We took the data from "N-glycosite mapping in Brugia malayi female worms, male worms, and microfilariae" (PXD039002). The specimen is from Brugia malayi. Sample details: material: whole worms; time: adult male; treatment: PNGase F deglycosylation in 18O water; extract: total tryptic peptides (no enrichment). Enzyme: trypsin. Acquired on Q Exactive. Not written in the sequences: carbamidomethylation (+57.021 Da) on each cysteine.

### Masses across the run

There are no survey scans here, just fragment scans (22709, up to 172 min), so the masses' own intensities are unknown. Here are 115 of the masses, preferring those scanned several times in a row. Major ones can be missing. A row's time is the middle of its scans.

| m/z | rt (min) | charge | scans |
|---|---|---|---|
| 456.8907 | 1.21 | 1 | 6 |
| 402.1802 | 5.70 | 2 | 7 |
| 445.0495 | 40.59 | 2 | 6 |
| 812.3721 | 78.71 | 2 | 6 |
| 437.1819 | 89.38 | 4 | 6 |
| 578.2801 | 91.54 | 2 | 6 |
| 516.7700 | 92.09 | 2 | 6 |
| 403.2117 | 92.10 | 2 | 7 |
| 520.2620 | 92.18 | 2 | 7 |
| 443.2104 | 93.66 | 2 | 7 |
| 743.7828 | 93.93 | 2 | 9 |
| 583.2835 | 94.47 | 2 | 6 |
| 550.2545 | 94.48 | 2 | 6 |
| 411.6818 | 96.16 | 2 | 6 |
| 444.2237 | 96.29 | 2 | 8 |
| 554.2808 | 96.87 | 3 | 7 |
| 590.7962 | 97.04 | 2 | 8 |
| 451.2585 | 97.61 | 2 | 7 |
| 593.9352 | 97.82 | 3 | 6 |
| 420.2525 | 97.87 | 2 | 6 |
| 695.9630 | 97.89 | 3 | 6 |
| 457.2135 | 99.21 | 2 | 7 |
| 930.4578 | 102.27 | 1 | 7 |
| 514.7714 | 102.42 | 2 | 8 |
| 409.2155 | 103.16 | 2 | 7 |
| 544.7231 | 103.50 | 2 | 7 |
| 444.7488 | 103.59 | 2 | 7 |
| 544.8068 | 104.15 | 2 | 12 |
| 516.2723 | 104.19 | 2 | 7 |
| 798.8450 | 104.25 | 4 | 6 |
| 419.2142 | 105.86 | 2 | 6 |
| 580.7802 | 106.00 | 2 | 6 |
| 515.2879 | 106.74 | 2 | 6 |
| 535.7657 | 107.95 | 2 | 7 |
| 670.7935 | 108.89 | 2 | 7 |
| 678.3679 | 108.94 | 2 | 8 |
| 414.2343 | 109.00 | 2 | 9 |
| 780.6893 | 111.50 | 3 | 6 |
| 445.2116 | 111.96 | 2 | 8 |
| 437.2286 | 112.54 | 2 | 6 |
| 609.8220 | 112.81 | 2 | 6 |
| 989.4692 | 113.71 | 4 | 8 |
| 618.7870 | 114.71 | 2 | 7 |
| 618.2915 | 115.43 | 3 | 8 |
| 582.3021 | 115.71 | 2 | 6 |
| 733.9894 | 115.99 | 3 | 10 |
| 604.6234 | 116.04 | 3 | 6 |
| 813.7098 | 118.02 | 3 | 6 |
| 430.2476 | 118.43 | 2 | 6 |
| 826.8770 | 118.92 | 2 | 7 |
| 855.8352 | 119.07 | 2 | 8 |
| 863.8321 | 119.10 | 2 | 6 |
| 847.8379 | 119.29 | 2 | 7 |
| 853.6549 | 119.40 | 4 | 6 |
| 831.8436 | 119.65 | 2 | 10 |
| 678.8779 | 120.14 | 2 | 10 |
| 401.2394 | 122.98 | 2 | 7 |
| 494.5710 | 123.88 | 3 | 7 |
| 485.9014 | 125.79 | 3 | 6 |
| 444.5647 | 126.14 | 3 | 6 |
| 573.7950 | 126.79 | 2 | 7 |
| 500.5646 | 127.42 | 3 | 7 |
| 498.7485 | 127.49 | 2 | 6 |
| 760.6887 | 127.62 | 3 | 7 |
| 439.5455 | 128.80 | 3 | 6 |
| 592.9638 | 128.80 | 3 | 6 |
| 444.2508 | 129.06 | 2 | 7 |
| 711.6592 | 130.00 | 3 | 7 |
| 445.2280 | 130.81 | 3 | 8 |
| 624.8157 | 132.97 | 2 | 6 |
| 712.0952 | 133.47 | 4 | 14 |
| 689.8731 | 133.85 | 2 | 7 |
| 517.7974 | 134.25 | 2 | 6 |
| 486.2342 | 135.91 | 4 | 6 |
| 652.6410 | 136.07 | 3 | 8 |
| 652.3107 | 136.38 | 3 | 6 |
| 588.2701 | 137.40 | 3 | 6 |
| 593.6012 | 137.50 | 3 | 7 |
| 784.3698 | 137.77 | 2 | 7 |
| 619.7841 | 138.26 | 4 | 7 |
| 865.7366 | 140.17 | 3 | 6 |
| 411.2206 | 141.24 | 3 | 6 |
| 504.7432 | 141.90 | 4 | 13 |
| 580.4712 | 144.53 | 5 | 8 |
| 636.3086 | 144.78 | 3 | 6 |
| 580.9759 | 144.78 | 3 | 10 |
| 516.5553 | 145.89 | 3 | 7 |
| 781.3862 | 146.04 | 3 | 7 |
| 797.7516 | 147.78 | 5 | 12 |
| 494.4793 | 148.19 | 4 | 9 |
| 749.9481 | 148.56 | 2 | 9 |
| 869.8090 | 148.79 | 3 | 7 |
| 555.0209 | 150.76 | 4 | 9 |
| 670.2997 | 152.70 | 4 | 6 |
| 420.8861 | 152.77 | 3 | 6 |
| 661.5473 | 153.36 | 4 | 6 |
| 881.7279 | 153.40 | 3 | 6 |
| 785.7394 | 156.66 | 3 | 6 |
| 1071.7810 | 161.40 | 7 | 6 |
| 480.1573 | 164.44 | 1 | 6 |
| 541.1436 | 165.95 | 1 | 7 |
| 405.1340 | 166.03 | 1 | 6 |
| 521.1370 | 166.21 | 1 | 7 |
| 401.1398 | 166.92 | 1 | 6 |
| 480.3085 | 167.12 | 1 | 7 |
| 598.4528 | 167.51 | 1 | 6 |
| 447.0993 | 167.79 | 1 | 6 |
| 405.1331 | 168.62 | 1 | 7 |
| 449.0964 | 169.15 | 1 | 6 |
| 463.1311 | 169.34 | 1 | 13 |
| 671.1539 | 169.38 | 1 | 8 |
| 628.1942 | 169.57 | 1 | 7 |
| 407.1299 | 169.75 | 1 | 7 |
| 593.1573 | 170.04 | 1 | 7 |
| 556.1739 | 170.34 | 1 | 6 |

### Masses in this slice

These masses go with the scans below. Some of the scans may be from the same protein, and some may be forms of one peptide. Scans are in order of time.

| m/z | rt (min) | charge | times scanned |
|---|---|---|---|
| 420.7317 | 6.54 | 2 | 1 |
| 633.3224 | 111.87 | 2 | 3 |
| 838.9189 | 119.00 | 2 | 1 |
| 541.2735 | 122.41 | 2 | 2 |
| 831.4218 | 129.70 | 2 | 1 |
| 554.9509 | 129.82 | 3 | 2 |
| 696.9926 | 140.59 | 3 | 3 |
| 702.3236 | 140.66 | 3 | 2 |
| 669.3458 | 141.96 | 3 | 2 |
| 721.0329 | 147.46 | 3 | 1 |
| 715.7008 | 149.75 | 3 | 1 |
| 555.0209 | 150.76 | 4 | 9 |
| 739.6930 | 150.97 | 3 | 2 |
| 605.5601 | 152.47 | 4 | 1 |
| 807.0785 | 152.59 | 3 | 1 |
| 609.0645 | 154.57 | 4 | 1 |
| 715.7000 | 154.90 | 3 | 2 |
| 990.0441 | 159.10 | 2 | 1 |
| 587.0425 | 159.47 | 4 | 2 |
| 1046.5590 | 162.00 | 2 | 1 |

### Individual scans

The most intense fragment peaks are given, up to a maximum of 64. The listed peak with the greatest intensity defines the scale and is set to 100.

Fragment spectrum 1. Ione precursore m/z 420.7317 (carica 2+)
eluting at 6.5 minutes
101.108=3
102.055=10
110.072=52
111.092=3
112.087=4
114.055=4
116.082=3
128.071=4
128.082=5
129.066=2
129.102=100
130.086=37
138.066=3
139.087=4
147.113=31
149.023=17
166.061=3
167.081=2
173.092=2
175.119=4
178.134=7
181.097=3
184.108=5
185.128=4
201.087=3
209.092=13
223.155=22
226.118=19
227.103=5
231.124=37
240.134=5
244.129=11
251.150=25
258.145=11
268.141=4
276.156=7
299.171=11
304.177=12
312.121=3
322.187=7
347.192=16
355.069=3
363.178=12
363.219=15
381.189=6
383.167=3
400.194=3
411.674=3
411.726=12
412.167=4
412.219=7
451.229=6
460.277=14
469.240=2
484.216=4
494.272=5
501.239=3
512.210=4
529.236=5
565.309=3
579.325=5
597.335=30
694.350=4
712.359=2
Possible sequences:
1. DKHLAEK	0.99
Explained peaks:
101.108 → imm K
102.055 → imm E
110.072 → imm H
129.102 → y1-H2O+
130.086 → y1-NH3+
147.113 → y1+
173.092 → int(AE-CO)
185.128 → int(LA)
201.087 → int(AE)
223.155 → int(HL-CO)
226.118 → b2-H2O+
227.103 → b2-NH3+
244.129 → b2+
251.150 → int(HL)
258.145 → y2-H2O+
276.156 → y2+
299.171 → y5++
322.187 → int(HLA)
347.192 → y3+
363.178 → b3-H2O+
363.219 → y6++
381.189 → b3+
411.726 → parent-H2O++
412.219 → parent-NH3++
451.229 → int(HLAE)
460.277 → y4+
494.272 → b4+
565.309 → b5+
579.325 → y5-H2O+
597.335 → y5+
694.350 → b6+

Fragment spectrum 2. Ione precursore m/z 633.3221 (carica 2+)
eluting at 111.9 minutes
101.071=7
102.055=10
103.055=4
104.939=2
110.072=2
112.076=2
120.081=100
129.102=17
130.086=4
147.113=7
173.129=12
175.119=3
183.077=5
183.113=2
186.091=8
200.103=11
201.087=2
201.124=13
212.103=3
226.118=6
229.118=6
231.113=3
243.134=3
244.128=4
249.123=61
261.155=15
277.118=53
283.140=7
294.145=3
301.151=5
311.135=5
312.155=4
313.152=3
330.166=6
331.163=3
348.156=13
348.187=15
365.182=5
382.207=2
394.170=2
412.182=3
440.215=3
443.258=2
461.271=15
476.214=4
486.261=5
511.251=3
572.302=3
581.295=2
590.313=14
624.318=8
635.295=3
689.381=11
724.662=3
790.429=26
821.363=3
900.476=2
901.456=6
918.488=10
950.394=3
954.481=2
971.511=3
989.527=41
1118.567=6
Possible sequences:
1. FEAQTVELSNK	0.99
Explained peaks:
101.071 → imm Q
102.055 → imm E
120.081 → imm F
129.102 → y1-H2O+
130.086 → y1-NH3+
147.113 → y1+
173.129 → int(TV-CO)
183.077 → int(EA-H2O)
183.113 → int(TV-H2O)
200.103 → int(AQ)
201.087 → int(EA)
201.124 → int(TV)
229.118 → int(VE)
243.134 → int(EL)
244.128 → y2-NH3+
249.123 → a2+
261.155 → y2+
277.118 → b2+
283.140 → int(AQT-H2O)
301.151 → int(AQT)
312.155 → int(TVE-H2O)
330.166 → int(TVE)
331.163 → y3-NH3+
348.156 → b3+
348.187 → y3+
443.258 → y4-H2O+
461.271 → y4+
476.214 → b4+
486.261 → y9-H2O++
572.302 → y5-H2O+
590.313 → y5+
624.318 → parent-H2O++
689.381 → y6+
790.429 → y7+
900.476 → y8-H2O+
901.456 → y8-NH3+
918.488 → y8+
971.511 → y9-H2O+
989.527 → y9+
1118.567 → y10+

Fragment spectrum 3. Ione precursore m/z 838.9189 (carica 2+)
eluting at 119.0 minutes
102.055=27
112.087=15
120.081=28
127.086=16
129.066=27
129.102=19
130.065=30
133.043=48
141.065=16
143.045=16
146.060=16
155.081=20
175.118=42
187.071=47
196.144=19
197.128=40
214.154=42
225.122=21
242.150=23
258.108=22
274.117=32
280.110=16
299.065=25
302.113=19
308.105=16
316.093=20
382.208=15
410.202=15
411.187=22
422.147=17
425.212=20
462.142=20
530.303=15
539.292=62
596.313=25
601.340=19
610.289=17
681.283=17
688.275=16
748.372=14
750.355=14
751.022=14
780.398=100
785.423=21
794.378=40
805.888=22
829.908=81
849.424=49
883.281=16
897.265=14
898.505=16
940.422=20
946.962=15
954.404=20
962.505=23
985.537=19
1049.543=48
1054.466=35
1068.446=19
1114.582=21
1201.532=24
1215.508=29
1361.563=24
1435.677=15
Possible sequences:
1. QLGEAESLTM(+15.99)ANLQR	0.99
Explained peaks:
102.055 → imm E
112.087 → imm R-NH3
175.118 → y1+
214.154 → a2+
225.122 → b2-NH3+
242.150 → b2+
258.108 → int(GEA)
410.202 → b4-H2O+
411.187 → b4-NH3+
425.212 → y7++
530.303 → y4+
601.340 → y5+
610.289 → b6-H2O+
748.372 → y6+
785.423 → y7-CH4SO+
829.908 → parent-H2O++
849.424 → y7+
898.505 → y8-CH4SO+
962.505 → y8+
985.537 → y9-CH4SO+
1049.543 → y9+
1114.582 → y10-CH4SO+
1435.677 → y13+

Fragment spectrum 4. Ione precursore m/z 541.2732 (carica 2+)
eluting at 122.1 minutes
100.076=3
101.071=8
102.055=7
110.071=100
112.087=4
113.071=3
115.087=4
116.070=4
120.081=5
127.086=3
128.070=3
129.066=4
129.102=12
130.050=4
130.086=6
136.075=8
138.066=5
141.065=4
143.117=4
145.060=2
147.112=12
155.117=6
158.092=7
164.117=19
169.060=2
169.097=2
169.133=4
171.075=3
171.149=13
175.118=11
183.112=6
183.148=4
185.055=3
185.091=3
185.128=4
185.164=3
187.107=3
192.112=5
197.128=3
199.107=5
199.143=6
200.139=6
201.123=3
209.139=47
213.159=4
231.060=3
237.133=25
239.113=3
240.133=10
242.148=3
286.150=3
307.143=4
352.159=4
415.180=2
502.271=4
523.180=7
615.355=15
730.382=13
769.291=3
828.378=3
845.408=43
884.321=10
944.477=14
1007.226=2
Possible sequences:
1. HVN(+0.98)DLAQQR	0.99
Explained peaks:
101.071 → imm Q
110.071 → imm H
112.087 → imm R-NH3
158.092 → y1-NH3+
175.118 → y1+
185.128 → int(LA)
209.139 → a2+
231.060 → int(N(+0.98)D)
237.133 → b2+
286.150 → y2-NH3+
352.159 → b3+
415.180 → int(N(+0.98)DLA)
502.271 → y4+
615.355 → y5+
730.382 → y6+
828.378 → y7-NH3+
845.408 → y7+
944.477 → y8+

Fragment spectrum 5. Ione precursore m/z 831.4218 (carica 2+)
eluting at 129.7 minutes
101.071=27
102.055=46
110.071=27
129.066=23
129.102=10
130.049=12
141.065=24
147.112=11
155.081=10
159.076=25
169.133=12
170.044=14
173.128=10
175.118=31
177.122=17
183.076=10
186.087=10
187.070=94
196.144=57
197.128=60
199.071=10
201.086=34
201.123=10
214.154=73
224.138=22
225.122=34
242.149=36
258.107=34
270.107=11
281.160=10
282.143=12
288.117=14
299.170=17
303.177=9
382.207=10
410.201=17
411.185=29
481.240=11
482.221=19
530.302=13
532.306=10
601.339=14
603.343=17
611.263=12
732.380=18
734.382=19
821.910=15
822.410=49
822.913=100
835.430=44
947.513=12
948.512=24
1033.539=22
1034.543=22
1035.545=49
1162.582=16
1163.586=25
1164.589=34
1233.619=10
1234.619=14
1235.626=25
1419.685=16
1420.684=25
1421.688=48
Possible sequences:
1. QLGEAESLTMANLQR with an M+1 precursor	0.99
Explained peaks:
101.071 → a1+
102.055 → imm E
175.118 → y1+
214.154 → a2+
224.138 → b2-H2O+
225.122 → b2-NH3+
242.149 → b2+
258.107 → int(GEA)
270.107 → int(AES-H2O)
281.160 → b3-H2O+
282.143 → b3-NH3+
288.117 → int(AES)
299.170 → b3+
303.177 → y2+
410.201 → b4-H2O+
411.185 → b4-NH3+
481.240 → b5-H2O+
482.221 → b5-NH3+
530.302 → y4+
601.339 → y5+
611.263 → b6-NH3+
732.380 → y6+
821.910 → parent-H2O++
822.410 → parent-NH3++
822.913 → parent-NH3++ isotope
1033.539 → y9+
1034.543 → y9+ isotope
1162.582 → y10+
1163.586 → y10+ isotope
1164.589 → y10+ 2nd isotope
1233.619 → y11+
1234.619 → y11+ isotope
1419.685 → y13+
1420.684 → y13+ isotope

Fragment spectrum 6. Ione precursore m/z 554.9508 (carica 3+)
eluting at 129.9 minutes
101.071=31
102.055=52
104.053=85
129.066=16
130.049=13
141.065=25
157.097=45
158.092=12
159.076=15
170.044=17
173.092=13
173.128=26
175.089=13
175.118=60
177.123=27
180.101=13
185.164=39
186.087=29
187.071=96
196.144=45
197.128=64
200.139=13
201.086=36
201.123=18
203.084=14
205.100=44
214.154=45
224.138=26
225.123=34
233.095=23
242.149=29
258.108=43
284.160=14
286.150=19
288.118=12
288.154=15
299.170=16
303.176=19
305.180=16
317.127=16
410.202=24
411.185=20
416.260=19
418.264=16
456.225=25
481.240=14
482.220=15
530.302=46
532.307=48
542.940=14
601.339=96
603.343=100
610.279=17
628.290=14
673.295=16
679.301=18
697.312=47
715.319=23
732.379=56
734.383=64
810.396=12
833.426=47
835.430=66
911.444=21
Possible sequences:
1. QLGEAESLTMANLQR with an M+2 precursor	0.99
Explained peaks:
101.071 → a1+
102.055 → imm E
104.053 → imm M
158.092 → y1-NH3+
159.076 → int(GE-CO)
173.092 → int(EA-CO)
173.128 → int(SL-CO)
175.089 → int(MA-CO)
175.118 → y1+
186.087 → int(AN)
187.071 → int(GE)
201.086 → int(EA)
201.123 → int(SL)
203.084 → int(MA)
205.100 → int(TM-CO)
214.154 → a2+
224.138 → b2-H2O+
225.123 → b2-NH3+
233.095 → int(TM)
242.149 → b2+
258.108 → int(GEA)
286.150 → y2-NH3+
288.118 → int(AES)
299.170 → b3+
303.176 → y2+
317.127 → int(MAN)
410.202 → b4-H2O+
411.185 → b4-NH3+
416.260 → y3+
481.240 → b5-H2O+
482.220 → b5-NH3+
530.302 → y4+
601.339 → y5+
610.279 → b6-H2O+
628.290 → b6+
697.312 → b7-H2O+
715.319 → b7+
732.379 → y6+
810.396 → b8-H2O+
833.426 → y7+
911.444 → b9-H2O+

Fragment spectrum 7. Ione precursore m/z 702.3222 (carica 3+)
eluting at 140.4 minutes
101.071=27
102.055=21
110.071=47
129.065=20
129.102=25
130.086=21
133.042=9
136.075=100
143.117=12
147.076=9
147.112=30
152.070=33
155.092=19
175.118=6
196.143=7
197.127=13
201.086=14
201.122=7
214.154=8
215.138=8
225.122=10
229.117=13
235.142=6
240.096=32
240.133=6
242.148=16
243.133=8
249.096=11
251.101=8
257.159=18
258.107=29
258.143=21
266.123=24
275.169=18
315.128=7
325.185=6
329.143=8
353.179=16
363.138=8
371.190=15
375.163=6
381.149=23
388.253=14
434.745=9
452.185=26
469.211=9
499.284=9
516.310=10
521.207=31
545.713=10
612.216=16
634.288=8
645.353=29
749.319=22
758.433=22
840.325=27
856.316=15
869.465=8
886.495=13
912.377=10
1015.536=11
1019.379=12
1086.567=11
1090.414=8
Possible sequences: no reliable match

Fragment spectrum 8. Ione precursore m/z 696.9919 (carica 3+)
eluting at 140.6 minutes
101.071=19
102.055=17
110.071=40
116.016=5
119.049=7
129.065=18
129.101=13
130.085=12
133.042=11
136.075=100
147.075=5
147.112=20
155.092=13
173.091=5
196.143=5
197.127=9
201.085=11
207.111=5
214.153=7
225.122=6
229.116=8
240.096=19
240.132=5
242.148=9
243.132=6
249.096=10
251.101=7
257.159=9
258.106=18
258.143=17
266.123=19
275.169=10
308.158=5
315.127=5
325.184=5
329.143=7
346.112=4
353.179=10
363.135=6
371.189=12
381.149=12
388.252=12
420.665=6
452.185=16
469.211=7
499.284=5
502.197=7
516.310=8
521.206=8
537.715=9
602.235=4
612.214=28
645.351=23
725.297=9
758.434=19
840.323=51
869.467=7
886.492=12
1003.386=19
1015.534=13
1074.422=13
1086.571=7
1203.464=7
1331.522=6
Possible sequences:
1. HQDACLDYAEQIEQLQK	0.99
Explained peaks:
101.071 → imm Q
102.055 → imm E
110.071 → imm H
129.101 → y1-H2O+
130.085 → y1-NH3+
133.042 → imm C(cam)
136.075 → imm Y
147.112 → y1+
173.091 → int(AE-CO)
201.085 → int(AE)
214.153 → int(QI-CO)
225.122 → int(IE-H2O)
229.116 → int(LD)
240.096 → int(EQ-H2O)
242.148 → int(QI)
243.132 → int(IE)
249.096 → b2-NH3+
257.159 → y2-H2O+
258.106 → int(EQ)
258.143 → y2-NH3+
266.123 → b2+
275.169 → y2+
315.127 → int(QDA)
329.143 → int(AEQ)
353.179 → int(EQI-H2O)
363.135 → b3-H2O+
371.189 → int(EQI)
381.149 → b3+
388.252 → y3+
420.665 → b7++
452.185 → b4+
499.284 → y4-NH3+
502.197 → b8++
516.310 → y4+
537.715 → b9++
602.235 → b10++
612.214 → b5+
645.351 → y5+
725.297 → b6+
758.434 → y6+
840.323 → b7+
869.467 → y7-NH3+
886.492 → y7+
1003.386 → b8+
1015.534 → y8+
1074.422 → b9+
1086.571 → y9+
1203.464 → b10+
1331.522 → b11+

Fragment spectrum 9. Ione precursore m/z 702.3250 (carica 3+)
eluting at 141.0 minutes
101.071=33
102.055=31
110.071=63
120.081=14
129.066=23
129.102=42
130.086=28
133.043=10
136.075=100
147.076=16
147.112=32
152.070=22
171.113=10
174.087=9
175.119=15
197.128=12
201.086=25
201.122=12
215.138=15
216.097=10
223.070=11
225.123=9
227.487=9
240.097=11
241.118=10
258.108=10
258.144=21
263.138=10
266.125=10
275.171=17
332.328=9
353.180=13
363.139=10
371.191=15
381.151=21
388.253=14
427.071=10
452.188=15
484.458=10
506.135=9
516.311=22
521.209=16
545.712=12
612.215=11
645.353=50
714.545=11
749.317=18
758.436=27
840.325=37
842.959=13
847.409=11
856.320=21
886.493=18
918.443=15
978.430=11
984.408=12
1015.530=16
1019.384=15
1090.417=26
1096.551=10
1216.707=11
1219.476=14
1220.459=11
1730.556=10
Possible sequences: unassigned

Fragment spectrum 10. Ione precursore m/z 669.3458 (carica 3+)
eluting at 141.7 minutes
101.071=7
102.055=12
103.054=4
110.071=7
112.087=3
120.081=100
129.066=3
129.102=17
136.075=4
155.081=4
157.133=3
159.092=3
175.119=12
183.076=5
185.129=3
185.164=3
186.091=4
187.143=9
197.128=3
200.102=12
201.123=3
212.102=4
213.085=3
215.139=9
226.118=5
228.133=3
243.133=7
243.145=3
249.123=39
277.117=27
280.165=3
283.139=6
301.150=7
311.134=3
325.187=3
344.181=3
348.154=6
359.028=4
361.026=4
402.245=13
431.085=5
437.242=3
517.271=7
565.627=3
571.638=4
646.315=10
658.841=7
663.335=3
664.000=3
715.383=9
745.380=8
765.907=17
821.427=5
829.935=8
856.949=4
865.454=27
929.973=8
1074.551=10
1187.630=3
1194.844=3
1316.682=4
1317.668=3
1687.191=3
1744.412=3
Possible sequences:
1. FEAQTIELSNKVEDLNR	0.99
Explained peaks:
101.071 → imm Q
102.055 → imm E
112.087 → imm R-NH3
120.081 → imm F
175.119 → y1+
187.143 → int(TI-CO)
197.128 → int(TI-H2O)
200.102 → int(AQ)
201.123 → int(LS)
215.139 → int(TI)
228.133 → int(LN)
243.133 → int(IE)
243.145 → int(NK)
249.123 → a2+
277.117 → b2+
283.139 → int(AQT-H2O)
301.150 → int(AQT)
344.181 → int(TIE)
348.154 → b3+
402.245 → y3+
437.242 → y7++
517.271 → y4+
646.315 → y5+
658.841 → y11++
663.335 → parent-H2O+++
715.383 → y12++
745.380 → y6+
765.907 → y13++
821.427 → y14-NH3++
829.935 → y14++
856.949 → y15-NH3++
865.454 → y15++
929.973 → y16++
1074.551 → y9+
1187.630 → y10+
1316.682 → y11+

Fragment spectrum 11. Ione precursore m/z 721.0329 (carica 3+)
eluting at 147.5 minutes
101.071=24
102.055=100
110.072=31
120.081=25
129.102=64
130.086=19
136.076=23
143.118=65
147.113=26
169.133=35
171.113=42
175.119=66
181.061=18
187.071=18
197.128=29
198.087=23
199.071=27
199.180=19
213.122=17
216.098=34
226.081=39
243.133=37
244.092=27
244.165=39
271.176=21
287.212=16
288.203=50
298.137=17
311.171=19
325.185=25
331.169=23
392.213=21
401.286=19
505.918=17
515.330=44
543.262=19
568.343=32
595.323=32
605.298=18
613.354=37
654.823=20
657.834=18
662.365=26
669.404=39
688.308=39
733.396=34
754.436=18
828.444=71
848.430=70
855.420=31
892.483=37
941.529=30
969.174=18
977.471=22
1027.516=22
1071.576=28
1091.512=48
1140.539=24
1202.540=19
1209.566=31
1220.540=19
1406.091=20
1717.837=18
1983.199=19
Possible sequences:
1. KLLEESQLENEDAM(+15.99)NILR	0.99
Explained peaks:
101.071 → imm Q
102.055 → imm E
169.133 → b3-H2O++
175.119 → y1+
271.176 → y2-NH3+
288.203 → y2+
401.286 → y3+
515.330 → y4+
613.354 → b5+
662.365 → y5+
669.404 → y6-CH4SO+
733.396 → y6+
828.444 → b7+
848.430 → y7+
941.529 → b8+
977.471 → y8+
1027.516 → y9-CH4SO+
1091.512 → y9+
1202.540 → y10-H2O+

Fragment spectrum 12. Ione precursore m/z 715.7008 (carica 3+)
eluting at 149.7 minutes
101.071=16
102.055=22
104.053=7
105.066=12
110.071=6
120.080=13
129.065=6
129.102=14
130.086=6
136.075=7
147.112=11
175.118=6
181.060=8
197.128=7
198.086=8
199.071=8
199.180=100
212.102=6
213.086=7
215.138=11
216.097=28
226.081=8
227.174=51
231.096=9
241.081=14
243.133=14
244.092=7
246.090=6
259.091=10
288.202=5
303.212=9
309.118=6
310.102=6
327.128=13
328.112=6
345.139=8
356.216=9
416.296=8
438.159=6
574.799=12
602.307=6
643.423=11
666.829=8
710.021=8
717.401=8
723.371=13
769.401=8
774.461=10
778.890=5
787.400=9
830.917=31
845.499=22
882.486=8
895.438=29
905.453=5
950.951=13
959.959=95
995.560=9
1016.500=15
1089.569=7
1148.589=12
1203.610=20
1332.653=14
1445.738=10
Possible sequences:
1. LLEESQLENEDAMNILRK	0.99
Explained peaks:
101.071 → imm Q
102.055 → imm E
104.053 → imm M
129.102 → y1-H2O+
130.086 → y1-NH3+
147.112 → y1+
198.086 → int(SQ-H2O)
199.180 → a2+
215.138 → int(LE-CO)
216.097 → int(SQ)
226.081 → int(EN-H2O)
227.174 → b2+
231.096 → int(EE-CO)
241.081 → int(EE-H2O)
243.133 → int(LE)
244.092 → int(EN)
246.090 → int(MN)
259.091 → int(EE)
303.212 → y2+
327.128 → int(ESQ-H2O)
345.139 → int(ESQ)
356.216 → b3+
416.296 → y3+
602.307 → y10++
643.423 → y5+
666.829 → y11++
710.021 → parent-NH3+++
723.371 → y12++
774.461 → y6+
778.890 → y13-NH3++
787.400 → y13++
830.917 → y14++
845.499 → y7+
895.438 → y15++
950.951 → y16-H2O++
959.959 → y16++
1016.500 → y17++
1089.569 → y9+
1203.610 → y10+
1332.653 → y11+
1445.738 → y12+
Likely co-fragmented peptide: KVNQAPMILPNQDASIYLK, charge 3, m/z 715.06; its peaks: b7+ 769.401, b8+ 882.486, b9+ 995.560, y10+ 1148.589

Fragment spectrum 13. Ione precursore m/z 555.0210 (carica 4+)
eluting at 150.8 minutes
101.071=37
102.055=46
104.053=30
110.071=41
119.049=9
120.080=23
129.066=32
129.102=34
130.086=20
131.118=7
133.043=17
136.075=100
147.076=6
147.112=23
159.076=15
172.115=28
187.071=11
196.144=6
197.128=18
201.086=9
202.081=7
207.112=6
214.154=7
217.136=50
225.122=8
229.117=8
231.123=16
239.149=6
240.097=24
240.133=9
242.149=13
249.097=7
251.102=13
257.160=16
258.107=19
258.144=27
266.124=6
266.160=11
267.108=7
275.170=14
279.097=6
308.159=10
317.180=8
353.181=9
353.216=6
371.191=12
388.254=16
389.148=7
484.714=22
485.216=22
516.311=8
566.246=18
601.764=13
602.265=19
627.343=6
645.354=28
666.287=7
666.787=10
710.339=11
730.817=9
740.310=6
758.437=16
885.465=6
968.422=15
Compared with scan 8, the neutral mass is about 128.10 Da heavier. The peaks in common include that scan's y1+, y2+, y3+, y4+, y5+ and y6+. Shifted by that mass, divided by the ion's charge: scan 8's b5+ to 740.310 (b6+ here), b7+ to 968.422 (b8+ here), b7++ to 484.714 (b8++ here), b8++ to 566.246 (b9++ here), b9++ to 601.764 (b10++ here).
Possible sequences:
1. KHQDACLDYAEQIEQLQK	0.99
Explained peaks:
101.071 → imm Q
102.055 → imm E
110.071 → imm H
129.102 → y1-H2O+
130.086 → y1-NH3+
133.043 → imm C(cam)
136.075 → imm Y
147.112 → y1+
257.160 → y2-H2O+
258.144 → y2-NH3+
266.160 → b2+
275.170 → y2+
353.181 → int(EQI-H2O)
371.191 → int(EQI)
388.254 → y3+
389.148 → int(CLD)
484.714 → b8++
485.216 → b8++ isotope
516.311 → y4+
566.246 → b9++
601.764 → b10++
627.343 → y5-H2O+
645.354 → y5+
666.287 → b11++
666.787 → b11++ isotope
740.310 → b6+
758.437 → y6+
968.422 → b8+

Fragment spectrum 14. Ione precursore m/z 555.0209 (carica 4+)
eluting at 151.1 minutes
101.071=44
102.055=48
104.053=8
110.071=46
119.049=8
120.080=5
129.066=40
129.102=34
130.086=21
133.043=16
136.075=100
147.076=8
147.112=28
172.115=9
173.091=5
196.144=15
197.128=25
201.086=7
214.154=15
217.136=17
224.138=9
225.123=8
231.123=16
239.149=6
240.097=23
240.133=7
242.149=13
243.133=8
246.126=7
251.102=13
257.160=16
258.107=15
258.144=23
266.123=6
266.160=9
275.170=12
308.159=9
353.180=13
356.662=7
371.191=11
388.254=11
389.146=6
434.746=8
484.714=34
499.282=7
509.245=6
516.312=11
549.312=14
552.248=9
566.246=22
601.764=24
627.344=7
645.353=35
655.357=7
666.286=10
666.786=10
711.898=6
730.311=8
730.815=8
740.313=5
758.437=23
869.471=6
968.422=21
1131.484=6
Same precursor as scan 13 and at about the same time. Shared peaks include scan 13's b10++, b11++, y1+, y2+, y3+, y4+, y5+ and y6+.
Possible sequences:
1. KHQDACLDYAEQIEQLQK	0.99
Explained peaks:
101.071 → imm Q
102.055 → imm E
110.071 → imm H
129.102 → y1-H2O+
130.086 → y1-NH3+
133.043 → imm C(cam)
136.075 → imm Y
147.112 → y1+
173.091 → int(AE-CO)
201.086 → int(AE)
214.154 → int(QI-CO)
225.123 → int(IE-H2O)
240.097 → int(EQ-H2O)
242.149 → int(QI)
243.133 → int(IE)
257.160 → y2-H2O+
258.107 → int(EQ)
258.144 → y2-NH3+
266.123 → int(HQ)
266.160 → b2+
275.170 → y2+
353.180 → int(EQI-H2O)
371.191 → int(EQI)
388.254 → y3+
389.146 → int(CLD)
434.746 → y7-H2O++
484.714 → b8++
499.282 → y4-NH3+
509.245 → b4+
516.312 → y4+
566.246 → b9++
601.764 → b10++
627.344 → y5-H2O+
645.353 → y5+
666.286 → b11++
666.786 → b11++ isotope
730.311 → b12++
730.815 → b12++ isotope
740.313 → b6+
758.437 → y6+
869.471 → y7-NH3+
968.422 → b8+
1131.484 → b9+

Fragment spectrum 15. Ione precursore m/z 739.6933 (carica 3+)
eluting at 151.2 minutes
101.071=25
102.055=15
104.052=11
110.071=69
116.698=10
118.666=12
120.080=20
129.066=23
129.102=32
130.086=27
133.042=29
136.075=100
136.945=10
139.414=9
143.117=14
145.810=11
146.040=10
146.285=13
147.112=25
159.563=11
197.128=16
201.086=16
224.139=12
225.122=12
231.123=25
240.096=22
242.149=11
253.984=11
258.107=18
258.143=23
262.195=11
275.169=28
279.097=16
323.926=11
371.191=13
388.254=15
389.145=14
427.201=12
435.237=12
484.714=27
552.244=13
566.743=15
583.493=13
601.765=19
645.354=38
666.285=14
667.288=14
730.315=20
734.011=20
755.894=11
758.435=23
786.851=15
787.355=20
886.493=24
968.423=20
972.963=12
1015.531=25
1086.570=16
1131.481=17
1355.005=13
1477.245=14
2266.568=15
The same neutral mass as scan 13, at another charge and at about the same time. Recurring here: scan 13's b8++, b10++, b11++, y1+, y2+, y3+, y5+ and y6+.
Possible sequences:
1. KHQDACLDYAEQIEQLQK	0.99
Explained peaks:
101.071 → imm Q
102.055 → imm E
110.071 → imm H
129.102 → y1-H2O+
130.086 → y1-NH3+
133.042 → imm C(cam)
136.075 → imm Y
147.112 → y1+
201.086 → int(AE)
240.096 → int(EQ-H2O)
242.149 → int(QI)
258.107 → int(EQ)
258.143 → y2-NH3+
275.169 → y2+
279.097 → int(DY)
371.191 → int(EQI)
388.254 → y3+
389.145 → int(CLD)
427.201 → b7++
435.237 → y7-NH3++
484.714 → b8++
601.765 → b10++
645.354 → y5+
666.285 → b11++
730.315 → b12++
734.011 → parent-NH3+++
758.435 → y6+
786.851 → b13++
787.355 → b13++ isotope
886.493 → y7+
968.423 → b8+
1015.531 → y8+
1086.570 → y9+
1131.481 → b9+

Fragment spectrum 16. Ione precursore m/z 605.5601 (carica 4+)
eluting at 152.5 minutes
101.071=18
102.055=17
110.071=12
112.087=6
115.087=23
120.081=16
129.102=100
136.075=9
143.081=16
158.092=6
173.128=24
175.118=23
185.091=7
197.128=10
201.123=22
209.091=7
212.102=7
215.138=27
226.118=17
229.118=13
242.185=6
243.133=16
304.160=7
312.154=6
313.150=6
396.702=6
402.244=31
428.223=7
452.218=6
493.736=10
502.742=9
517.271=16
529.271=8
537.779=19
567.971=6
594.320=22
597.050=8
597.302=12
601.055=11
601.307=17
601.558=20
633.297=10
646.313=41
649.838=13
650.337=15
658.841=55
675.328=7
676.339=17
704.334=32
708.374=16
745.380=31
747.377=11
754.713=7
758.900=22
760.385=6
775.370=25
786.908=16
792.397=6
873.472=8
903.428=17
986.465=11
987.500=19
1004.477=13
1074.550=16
Possible sequences:
1. AAERFEAQTVELSNKVEDLNR	0.99
Explained peaks:
101.071 → imm Q
102.055 → imm E
112.087 → imm R-NH3
115.087 → a2+
120.081 → imm F
143.081 → b2+
158.092 → y1-NH3+
173.128 → int(TV-CO)
175.118 → y1+
201.123 → int(TV)
215.138 → int(EL-CO)
229.118 → int(VE)
243.133 → int(EL)
402.244 → y3+
428.223 → b4+
452.218 → b8++
493.736 → b9-H2O++
502.742 → b9++
517.271 → y4+
529.271 → y9-NH3++
537.779 → y9++
594.320 → y10++
601.055 → parent-H2O++++
601.307 → parent-NH3++++
601.558 → parent-NH3++++ isotope
646.313 → y5+
649.838 → y11-H2O++
650.337 → y11-H2O++ isotope
658.841 → y11++
676.339 → a6+
704.334 → b6+
708.374 → y12++
745.380 → y6+
747.377 → a7+
758.900 → y13++
775.370 → b7+
873.472 → y7+
903.428 → b8+
986.465 → b9-H2O+
987.500 → y17-H2O++
1004.477 → b9+
1074.550 → y9+

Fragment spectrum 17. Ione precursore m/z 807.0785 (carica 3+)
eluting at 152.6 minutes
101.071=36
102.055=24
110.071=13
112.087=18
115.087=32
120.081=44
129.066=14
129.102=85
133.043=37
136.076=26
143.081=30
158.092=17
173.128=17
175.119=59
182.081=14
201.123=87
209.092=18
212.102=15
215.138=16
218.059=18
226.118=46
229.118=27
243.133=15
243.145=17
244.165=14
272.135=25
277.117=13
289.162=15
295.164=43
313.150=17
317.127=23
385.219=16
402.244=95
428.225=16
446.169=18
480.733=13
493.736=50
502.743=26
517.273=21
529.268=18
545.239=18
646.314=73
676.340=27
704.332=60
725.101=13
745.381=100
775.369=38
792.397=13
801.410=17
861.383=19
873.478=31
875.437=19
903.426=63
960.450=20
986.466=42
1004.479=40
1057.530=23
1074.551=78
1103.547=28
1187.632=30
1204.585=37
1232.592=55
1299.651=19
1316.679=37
Same neutral mass as scan 16, at another charge and at about the same time. Shared peaks include that scan's b9++, y1+, y3+, y4+, y5+, y6+, y7+ and y9+.
Possible sequences:
1. AAERFEAQTVELSNKVEDLNR	0.99
Explained peaks:
101.071 → imm Q
102.055 → imm E
112.087 → imm R-NH3
115.087 → a2+
120.081 → imm F
143.081 → b2+
158.092 → y1-NH3+
173.128 → int(TV-CO)
175.119 → y1+
201.123 → int(TV)
215.138 → int(EL-CO)
229.118 → int(VE)
243.133 → int(EL)
243.145 → int(NK)
272.135 → y2-NH3+
277.117 → int(FE)
289.162 → y2+
385.219 → y3-NH3+
402.244 → y3+
428.225 → b4+
493.736 → b9-H2O++
502.743 → b9++
517.273 → y4+
529.268 → y9-NH3++
646.314 → y5+
676.340 → a6+
704.332 → b6+
745.381 → y6+
775.369 → b7+
801.410 → parent-NH3+++
873.478 → y7+
875.437 → a8+
903.426 → b8+
986.466 → b9-H2O+
1004.479 → b9+
1057.530 → y9-NH3+
1074.551 → y9+
1103.547 → b10+
1187.632 → y10+
1232.592 → b11+
1299.651 → y11-NH3+
1316.679 → y11+

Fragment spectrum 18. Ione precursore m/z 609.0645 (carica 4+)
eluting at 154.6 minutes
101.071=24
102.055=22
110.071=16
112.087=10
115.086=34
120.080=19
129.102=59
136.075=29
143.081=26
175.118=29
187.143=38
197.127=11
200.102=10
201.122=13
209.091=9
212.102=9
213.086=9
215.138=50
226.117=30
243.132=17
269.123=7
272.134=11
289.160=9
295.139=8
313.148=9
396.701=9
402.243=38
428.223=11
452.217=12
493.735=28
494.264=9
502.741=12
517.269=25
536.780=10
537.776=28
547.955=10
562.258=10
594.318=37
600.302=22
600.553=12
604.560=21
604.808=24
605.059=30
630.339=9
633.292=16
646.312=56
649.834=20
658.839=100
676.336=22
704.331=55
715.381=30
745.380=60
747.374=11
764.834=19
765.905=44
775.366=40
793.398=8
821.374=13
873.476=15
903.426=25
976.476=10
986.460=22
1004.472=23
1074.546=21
Compared with scan 10, this peptide measures about 427.21 Da heavier. Shared peaks include scan 10's y3+, y4+, y5+, y6+, y9+, y11++, y12++ and y13++. Moved by the same mass: that scan's b2+ to 704.331 (b6+ here), b3+ to 775.366 (b7+ here).
Possible sequences:
1. AAERFEAQTIELSNKVEDLNR	0.99
Explained peaks:
101.071 → imm Q
102.055 → imm E
112.087 → imm R-NH3
115.086 → a2+
120.080 → imm F
143.081 → b2+
175.118 → y1+
187.143 → int(TI-CO)
197.127 → int(TI-H2O)
200.102 → int(AQ)
201.122 → int(LS)
215.138 → int(TI)
243.132 → int(IE)
272.134 → y2-NH3+
289.160 → y2+
402.243 → y3+
428.223 → b4+
452.217 → b8++
493.735 → b9-H2O++
494.264 → y8++
502.741 → b9++
517.269 → y4+
537.776 → y9++
562.258 → int(ERFE)
594.318 → y10++
604.560 → parent-H2O++++
604.808 → parent-NH3++++
605.059 → parent-NH3++++ isotope
646.312 → y5+
649.834 → y11-H2O++
658.839 → y11++
676.336 → a6+
704.331 → b6+
715.381 → y12++
745.380 → y6+
747.374 → a7+
765.905 → y13++
775.366 → b7+
873.476 → y7+
903.426 → b8+
976.476 → a9+
986.460 → b9-H2O+
1004.472 → b9+
1074.546 → y9+

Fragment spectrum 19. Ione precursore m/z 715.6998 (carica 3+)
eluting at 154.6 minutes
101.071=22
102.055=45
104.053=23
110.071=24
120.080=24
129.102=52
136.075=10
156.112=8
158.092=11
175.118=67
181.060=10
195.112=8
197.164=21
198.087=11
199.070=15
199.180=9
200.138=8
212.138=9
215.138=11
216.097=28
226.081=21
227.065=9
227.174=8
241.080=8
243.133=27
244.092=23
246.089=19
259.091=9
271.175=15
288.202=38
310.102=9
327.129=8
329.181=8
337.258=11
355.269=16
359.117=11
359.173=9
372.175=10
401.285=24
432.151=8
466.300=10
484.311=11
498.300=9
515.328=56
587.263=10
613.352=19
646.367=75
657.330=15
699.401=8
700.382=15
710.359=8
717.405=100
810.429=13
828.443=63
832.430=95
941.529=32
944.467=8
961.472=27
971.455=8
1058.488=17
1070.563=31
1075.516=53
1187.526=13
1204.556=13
Against scan 11, the neutral mass is about 16.00 Da lighter. Shared peaks include scan 11's b5+, b7+, b8+, y1+, y2+, y3+ and y4+. Moved by the same mass: scan 11's y5+ to 646.367, y6+ to 717.405, y7+ to 832.430, y8+ to 961.472, y9+ to 1075.516.
Possible sequences:
1. KLLEESQLENEDAMNILR	0.99
Explained peaks:
101.071 → imm Q
102.055 → imm E
104.053 → imm M
158.092 → y1-NH3+
175.118 → y1+
198.087 → int(SQ-H2O)
199.180 → int(LL-CO)
215.138 → int(LE-CO)
216.097 → int(SQ)
226.081 → int(EN-H2O)
227.174 → int(LL)
241.080 → int(EE-H2O)
243.133 → int(LE)
244.092 → int(EN)
246.089 → int(MN)
259.091 → int(EE)
271.175 → y2-NH3+
288.202 → y2+
329.181 → int(SQL)
337.258 → b3-H2O+
355.269 → b3+
359.117 → int(NED)
359.173 → int(MNI)
372.175 → int(LEE)
401.285 → y3+
432.151 → int(DAMN)
466.300 → b4-H2O+
484.311 → b4+
498.300 → y4-NH3+
515.328 → y4+
613.352 → b5+
646.367 → y5+
657.330 → b11++
700.382 → b6+
717.405 → y6+
810.429 → b7-H2O+
828.443 → b7+
832.430 → y7+
941.529 → b8+
961.472 → y8+
1058.488 → y9-NH3+
1070.563 → b9+
1075.516 → y9+
1187.526 → y10-NH3+
1204.556 → y10+

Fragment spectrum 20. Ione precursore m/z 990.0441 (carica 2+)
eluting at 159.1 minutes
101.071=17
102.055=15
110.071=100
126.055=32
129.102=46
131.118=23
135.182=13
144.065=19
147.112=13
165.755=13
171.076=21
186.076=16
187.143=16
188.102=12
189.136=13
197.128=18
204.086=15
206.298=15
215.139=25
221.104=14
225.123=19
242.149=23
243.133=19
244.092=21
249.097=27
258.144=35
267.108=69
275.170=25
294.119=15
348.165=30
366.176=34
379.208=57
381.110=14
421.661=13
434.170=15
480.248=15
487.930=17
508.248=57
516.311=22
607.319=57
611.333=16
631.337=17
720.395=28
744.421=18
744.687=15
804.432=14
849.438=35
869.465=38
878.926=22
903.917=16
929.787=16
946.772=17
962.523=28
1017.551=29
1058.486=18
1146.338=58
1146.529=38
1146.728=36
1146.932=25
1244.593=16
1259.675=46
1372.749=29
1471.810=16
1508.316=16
Possible sequences:
1. LQHEVIELTATIDQLQK	0.99
Explained peaks:
101.071 → imm Q
102.055 → imm E
110.071 → imm H
129.102 → y1-H2O+
147.112 → y1+
187.143 → int(LT-CO)
197.128 → int(LT-H2O)
215.139 → int(LT)
225.123 → b2-NH3+
242.149 → b2+
243.133 → int(IE)
244.092 → int(DQ)
249.097 → int(HE-H2O)
258.144 → y2-NH3+
267.108 → int(HE)
275.170 → y2+
348.165 → int(HEV-H2O)
366.176 → int(HEV)
379.208 → b3+
508.248 → b4+
516.311 → y4+
607.319 → b5+
631.337 → y5+
720.395 → b6+
744.421 → y6+
849.438 → b7+
869.465 → y15++
962.523 → b8+
1017.551 → y9+
1259.675 → y11+
1372.749 → y12+

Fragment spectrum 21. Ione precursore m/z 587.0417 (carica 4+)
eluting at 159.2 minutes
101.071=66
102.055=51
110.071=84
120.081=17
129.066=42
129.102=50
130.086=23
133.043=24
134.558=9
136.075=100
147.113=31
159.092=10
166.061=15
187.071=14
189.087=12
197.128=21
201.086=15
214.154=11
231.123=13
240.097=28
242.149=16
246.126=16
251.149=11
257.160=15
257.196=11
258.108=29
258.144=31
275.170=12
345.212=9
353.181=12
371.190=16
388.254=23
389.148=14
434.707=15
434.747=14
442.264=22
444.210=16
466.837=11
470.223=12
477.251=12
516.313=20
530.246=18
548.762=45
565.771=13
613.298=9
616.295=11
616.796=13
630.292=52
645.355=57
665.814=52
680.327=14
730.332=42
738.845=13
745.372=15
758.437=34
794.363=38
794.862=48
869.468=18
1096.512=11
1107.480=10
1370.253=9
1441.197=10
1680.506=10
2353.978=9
Relative to scan 15, the neutral mass is about 128.08 Da heavier. Recurring here: that scan's y1+, y2+, y3+, y5+ and y6+. Shifted by that mass, divided by the ion's charge: that scan's b8+ to 1096.512 (b9+ here), b8++ to 548.762 (b9++ here), b10++ to 665.814 (b11++ here), b11++ to 730.332 (b12++ here), b12++ to 794.363 (b13++ here).
Possible sequences:
1. KKHQDACLDYAEQIEQLQK	0.99
Explained peaks:
101.071 → imm Q
102.055 → imm E
110.071 → imm H
129.102 → b2++
130.086 → y1-NH3+
133.043 → imm C(cam)
136.075 → imm Y
147.113 → y1+
187.071 → int(DA)
201.086 → int(AE)
214.154 → int(QI-CO)
240.097 → int(EQ-H2O)
242.149 → int(QI)
257.160 → y2-H2O+
257.196 → b2+
258.108 → int(EQ)
258.144 → y2-NH3+
275.170 → y2+
353.181 → int(EQI-H2O)
371.190 → int(EQI)
388.254 → y3+
389.148 → int(CLD)
434.707 → b7++
434.747 → y7-H2O++
444.210 → b11+++
516.313 → y4+
548.762 → b9++
630.292 → b10++
645.355 → y5+
665.814 → b11++
730.332 → b12++
758.437 → y6+
794.363 → b13++
794.862 → b13++ isotope
869.468 → y7-NH3+
1096.512 → b9+

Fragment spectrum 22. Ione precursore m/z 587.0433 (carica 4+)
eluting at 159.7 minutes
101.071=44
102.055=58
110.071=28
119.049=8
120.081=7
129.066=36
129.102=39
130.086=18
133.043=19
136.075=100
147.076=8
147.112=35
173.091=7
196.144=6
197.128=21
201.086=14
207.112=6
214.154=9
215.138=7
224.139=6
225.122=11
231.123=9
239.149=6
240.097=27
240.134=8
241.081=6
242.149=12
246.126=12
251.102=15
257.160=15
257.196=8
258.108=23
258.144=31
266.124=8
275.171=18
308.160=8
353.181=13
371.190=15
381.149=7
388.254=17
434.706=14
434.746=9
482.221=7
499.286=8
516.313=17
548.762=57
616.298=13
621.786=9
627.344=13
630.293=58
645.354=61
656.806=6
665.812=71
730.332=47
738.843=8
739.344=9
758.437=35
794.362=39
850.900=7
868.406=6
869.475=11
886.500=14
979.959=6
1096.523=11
Same precursor as scan 21. Shared peaks include scan 21's b12++, b13++, y1+, y2+, y3+, y4+, y5+ and y6+.
Possible sequences:
1. KKHQDACLDYAEQIEQLQK	0.99
Explained peaks:
101.071 → imm Q
102.055 → imm E
110.071 → imm H
129.102 → b2++
130.086 → y1-NH3+
133.043 → imm C(cam)
136.075 → imm Y
147.112 → y1+
173.091 → int(AE-CO)
201.086 → int(AE)
214.154 → int(QI-CO)
240.097 → int(EQ-H2O)
242.149 → int(QI)
257.160 → y2-H2O+
257.196 → b2+
258.108 → int(EQ)
258.144 → y2-NH3+
266.124 → int(HQ)
275.171 → y2+
353.181 → int(EQI-H2O)
371.190 → int(EQI)
381.149 → int(HQD)
388.254 → y3+
434.706 → b7++
434.746 → y7-H2O++
499.286 → y4-NH3+
516.313 → y4+
548.762 → b9++
621.786 → b10-NH3++
627.344 → y5-H2O+
630.293 → b10++
645.354 → y5+
656.806 → b11-H2O++
665.812 → b11++
730.332 → b12++
758.437 → y6+
794.362 → b13++
850.900 → b14++
868.406 → b7+
869.475 → y7-NH3+
886.500 → y7+
1096.523 → b9+

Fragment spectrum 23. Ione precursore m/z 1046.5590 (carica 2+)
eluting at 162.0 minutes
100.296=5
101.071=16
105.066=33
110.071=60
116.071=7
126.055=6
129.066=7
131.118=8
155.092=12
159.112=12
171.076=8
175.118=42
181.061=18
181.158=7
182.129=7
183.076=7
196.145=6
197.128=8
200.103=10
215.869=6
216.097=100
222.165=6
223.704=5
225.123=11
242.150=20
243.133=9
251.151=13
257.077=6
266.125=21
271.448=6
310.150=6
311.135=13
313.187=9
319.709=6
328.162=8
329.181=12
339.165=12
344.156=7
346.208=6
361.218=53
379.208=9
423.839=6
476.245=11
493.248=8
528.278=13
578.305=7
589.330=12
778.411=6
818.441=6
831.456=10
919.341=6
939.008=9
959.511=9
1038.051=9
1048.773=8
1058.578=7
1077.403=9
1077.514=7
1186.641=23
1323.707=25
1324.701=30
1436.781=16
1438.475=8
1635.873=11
Possible sequences:
1. SQLQAQLHQVQLELDSVR	0.99
Explained peaks:
101.071 → imm Q
110.071 → imm H
175.118 → y1+
200.103 → int(QA)
216.097 → b2+
225.123 → int(LE-H2O)
242.150 → int(QL)
243.133 → int(LE)
251.151 → int(LH)
266.125 → int(HQ)
313.187 → int(LQA)
328.162 → int(QAQ)
329.181 → b3+
361.218 → y3+
379.208 → int(QLH)
476.245 → y4+
493.248 → int(HQVQ)
528.278 → b5+
589.330 → y5+
818.441 → y14++
831.456 → y7+
939.008 → y16++
959.511 → y8+
1038.051 → parent-NH3++
1058.578 → y9+
1186.641 → y10+
1323.707 → y11+
1324.701 → y11+ isotope
1436.781 → y12+
1635.873 → y14+

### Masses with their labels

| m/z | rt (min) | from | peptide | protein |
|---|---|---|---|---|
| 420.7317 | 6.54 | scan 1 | DKHLAEK | Paramyosin (Q01202) |
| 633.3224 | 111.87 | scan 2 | FEAQTVELSNK | Paramyosin (Q01202) |
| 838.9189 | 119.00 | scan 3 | QLGEAESLTM(+15.99)ANLQR | a variant or close relative of Paramyosin (Q01202) |
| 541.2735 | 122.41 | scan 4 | HVN(+0.98)DLAQQR | Paramyosin (Q01202) |
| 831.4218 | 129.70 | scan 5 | QLGEAESLTMANLQR with an M+1 precursor | a variant or close relative of Paramyosin (Q01202) |
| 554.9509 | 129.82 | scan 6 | QLGEAESLTMANLQR with an M+2 precursor | a variant or close relative of Paramyosin (Q01202) |
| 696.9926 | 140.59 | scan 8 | HQDACLDYAEQIEQLQK | Paramyosin (Q01202) |
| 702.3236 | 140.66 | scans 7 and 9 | unassigned | - |
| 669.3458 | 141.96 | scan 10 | FEAQTIELSNKVEDLNR | a variant or close relative of Paramyosin (Q01202) |
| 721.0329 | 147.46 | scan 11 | KLLEESQLENEDAM(+15.99)NILR | Paramyosin (Q01202) |
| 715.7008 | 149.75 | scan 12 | LLEESQLENEDAMNILRK | Paramyosin (Q01202) |
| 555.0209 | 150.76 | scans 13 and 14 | KHQDACLDYAEQIEQLQK | Paramyosin (Q01202) |
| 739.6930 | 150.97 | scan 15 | KHQDACLDYAEQIEQLQK | Paramyosin (Q01202) |
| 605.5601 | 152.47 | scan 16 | AAERFEAQTVELSNKVEDLNR | Paramyosin (Q01202) |
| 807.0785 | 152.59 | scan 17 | AAERFEAQTVELSNKVEDLNR | Paramyosin (Q01202) |
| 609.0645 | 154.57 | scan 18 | AAERFEAQTIELSNKVEDLNR | a variant or close relative of Paramyosin (Q01202) |
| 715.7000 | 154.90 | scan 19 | KLLEESQLENEDAMNILR | Paramyosin (Q01202) |
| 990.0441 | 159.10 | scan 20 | LQHEVIELTATIDQLQK | a variant or close relative of Paramyosin (Q01202) |
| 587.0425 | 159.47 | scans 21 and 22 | KKHQDACLDYAEQIEQLQK | Paramyosin (Q01202) |
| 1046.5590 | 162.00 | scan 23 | SQLQAQLHQVQLELDSVR | Paramyosin (Q01202) |

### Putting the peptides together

- Scans 1, 2, 3, 4, 5, 6, 8, 10, 11, 12, 13, 14, 15, 16, 17, 18, 19, 20, 21, 22 and 23: 14 peptides of Paramyosin (Q01202) or of its close relatives.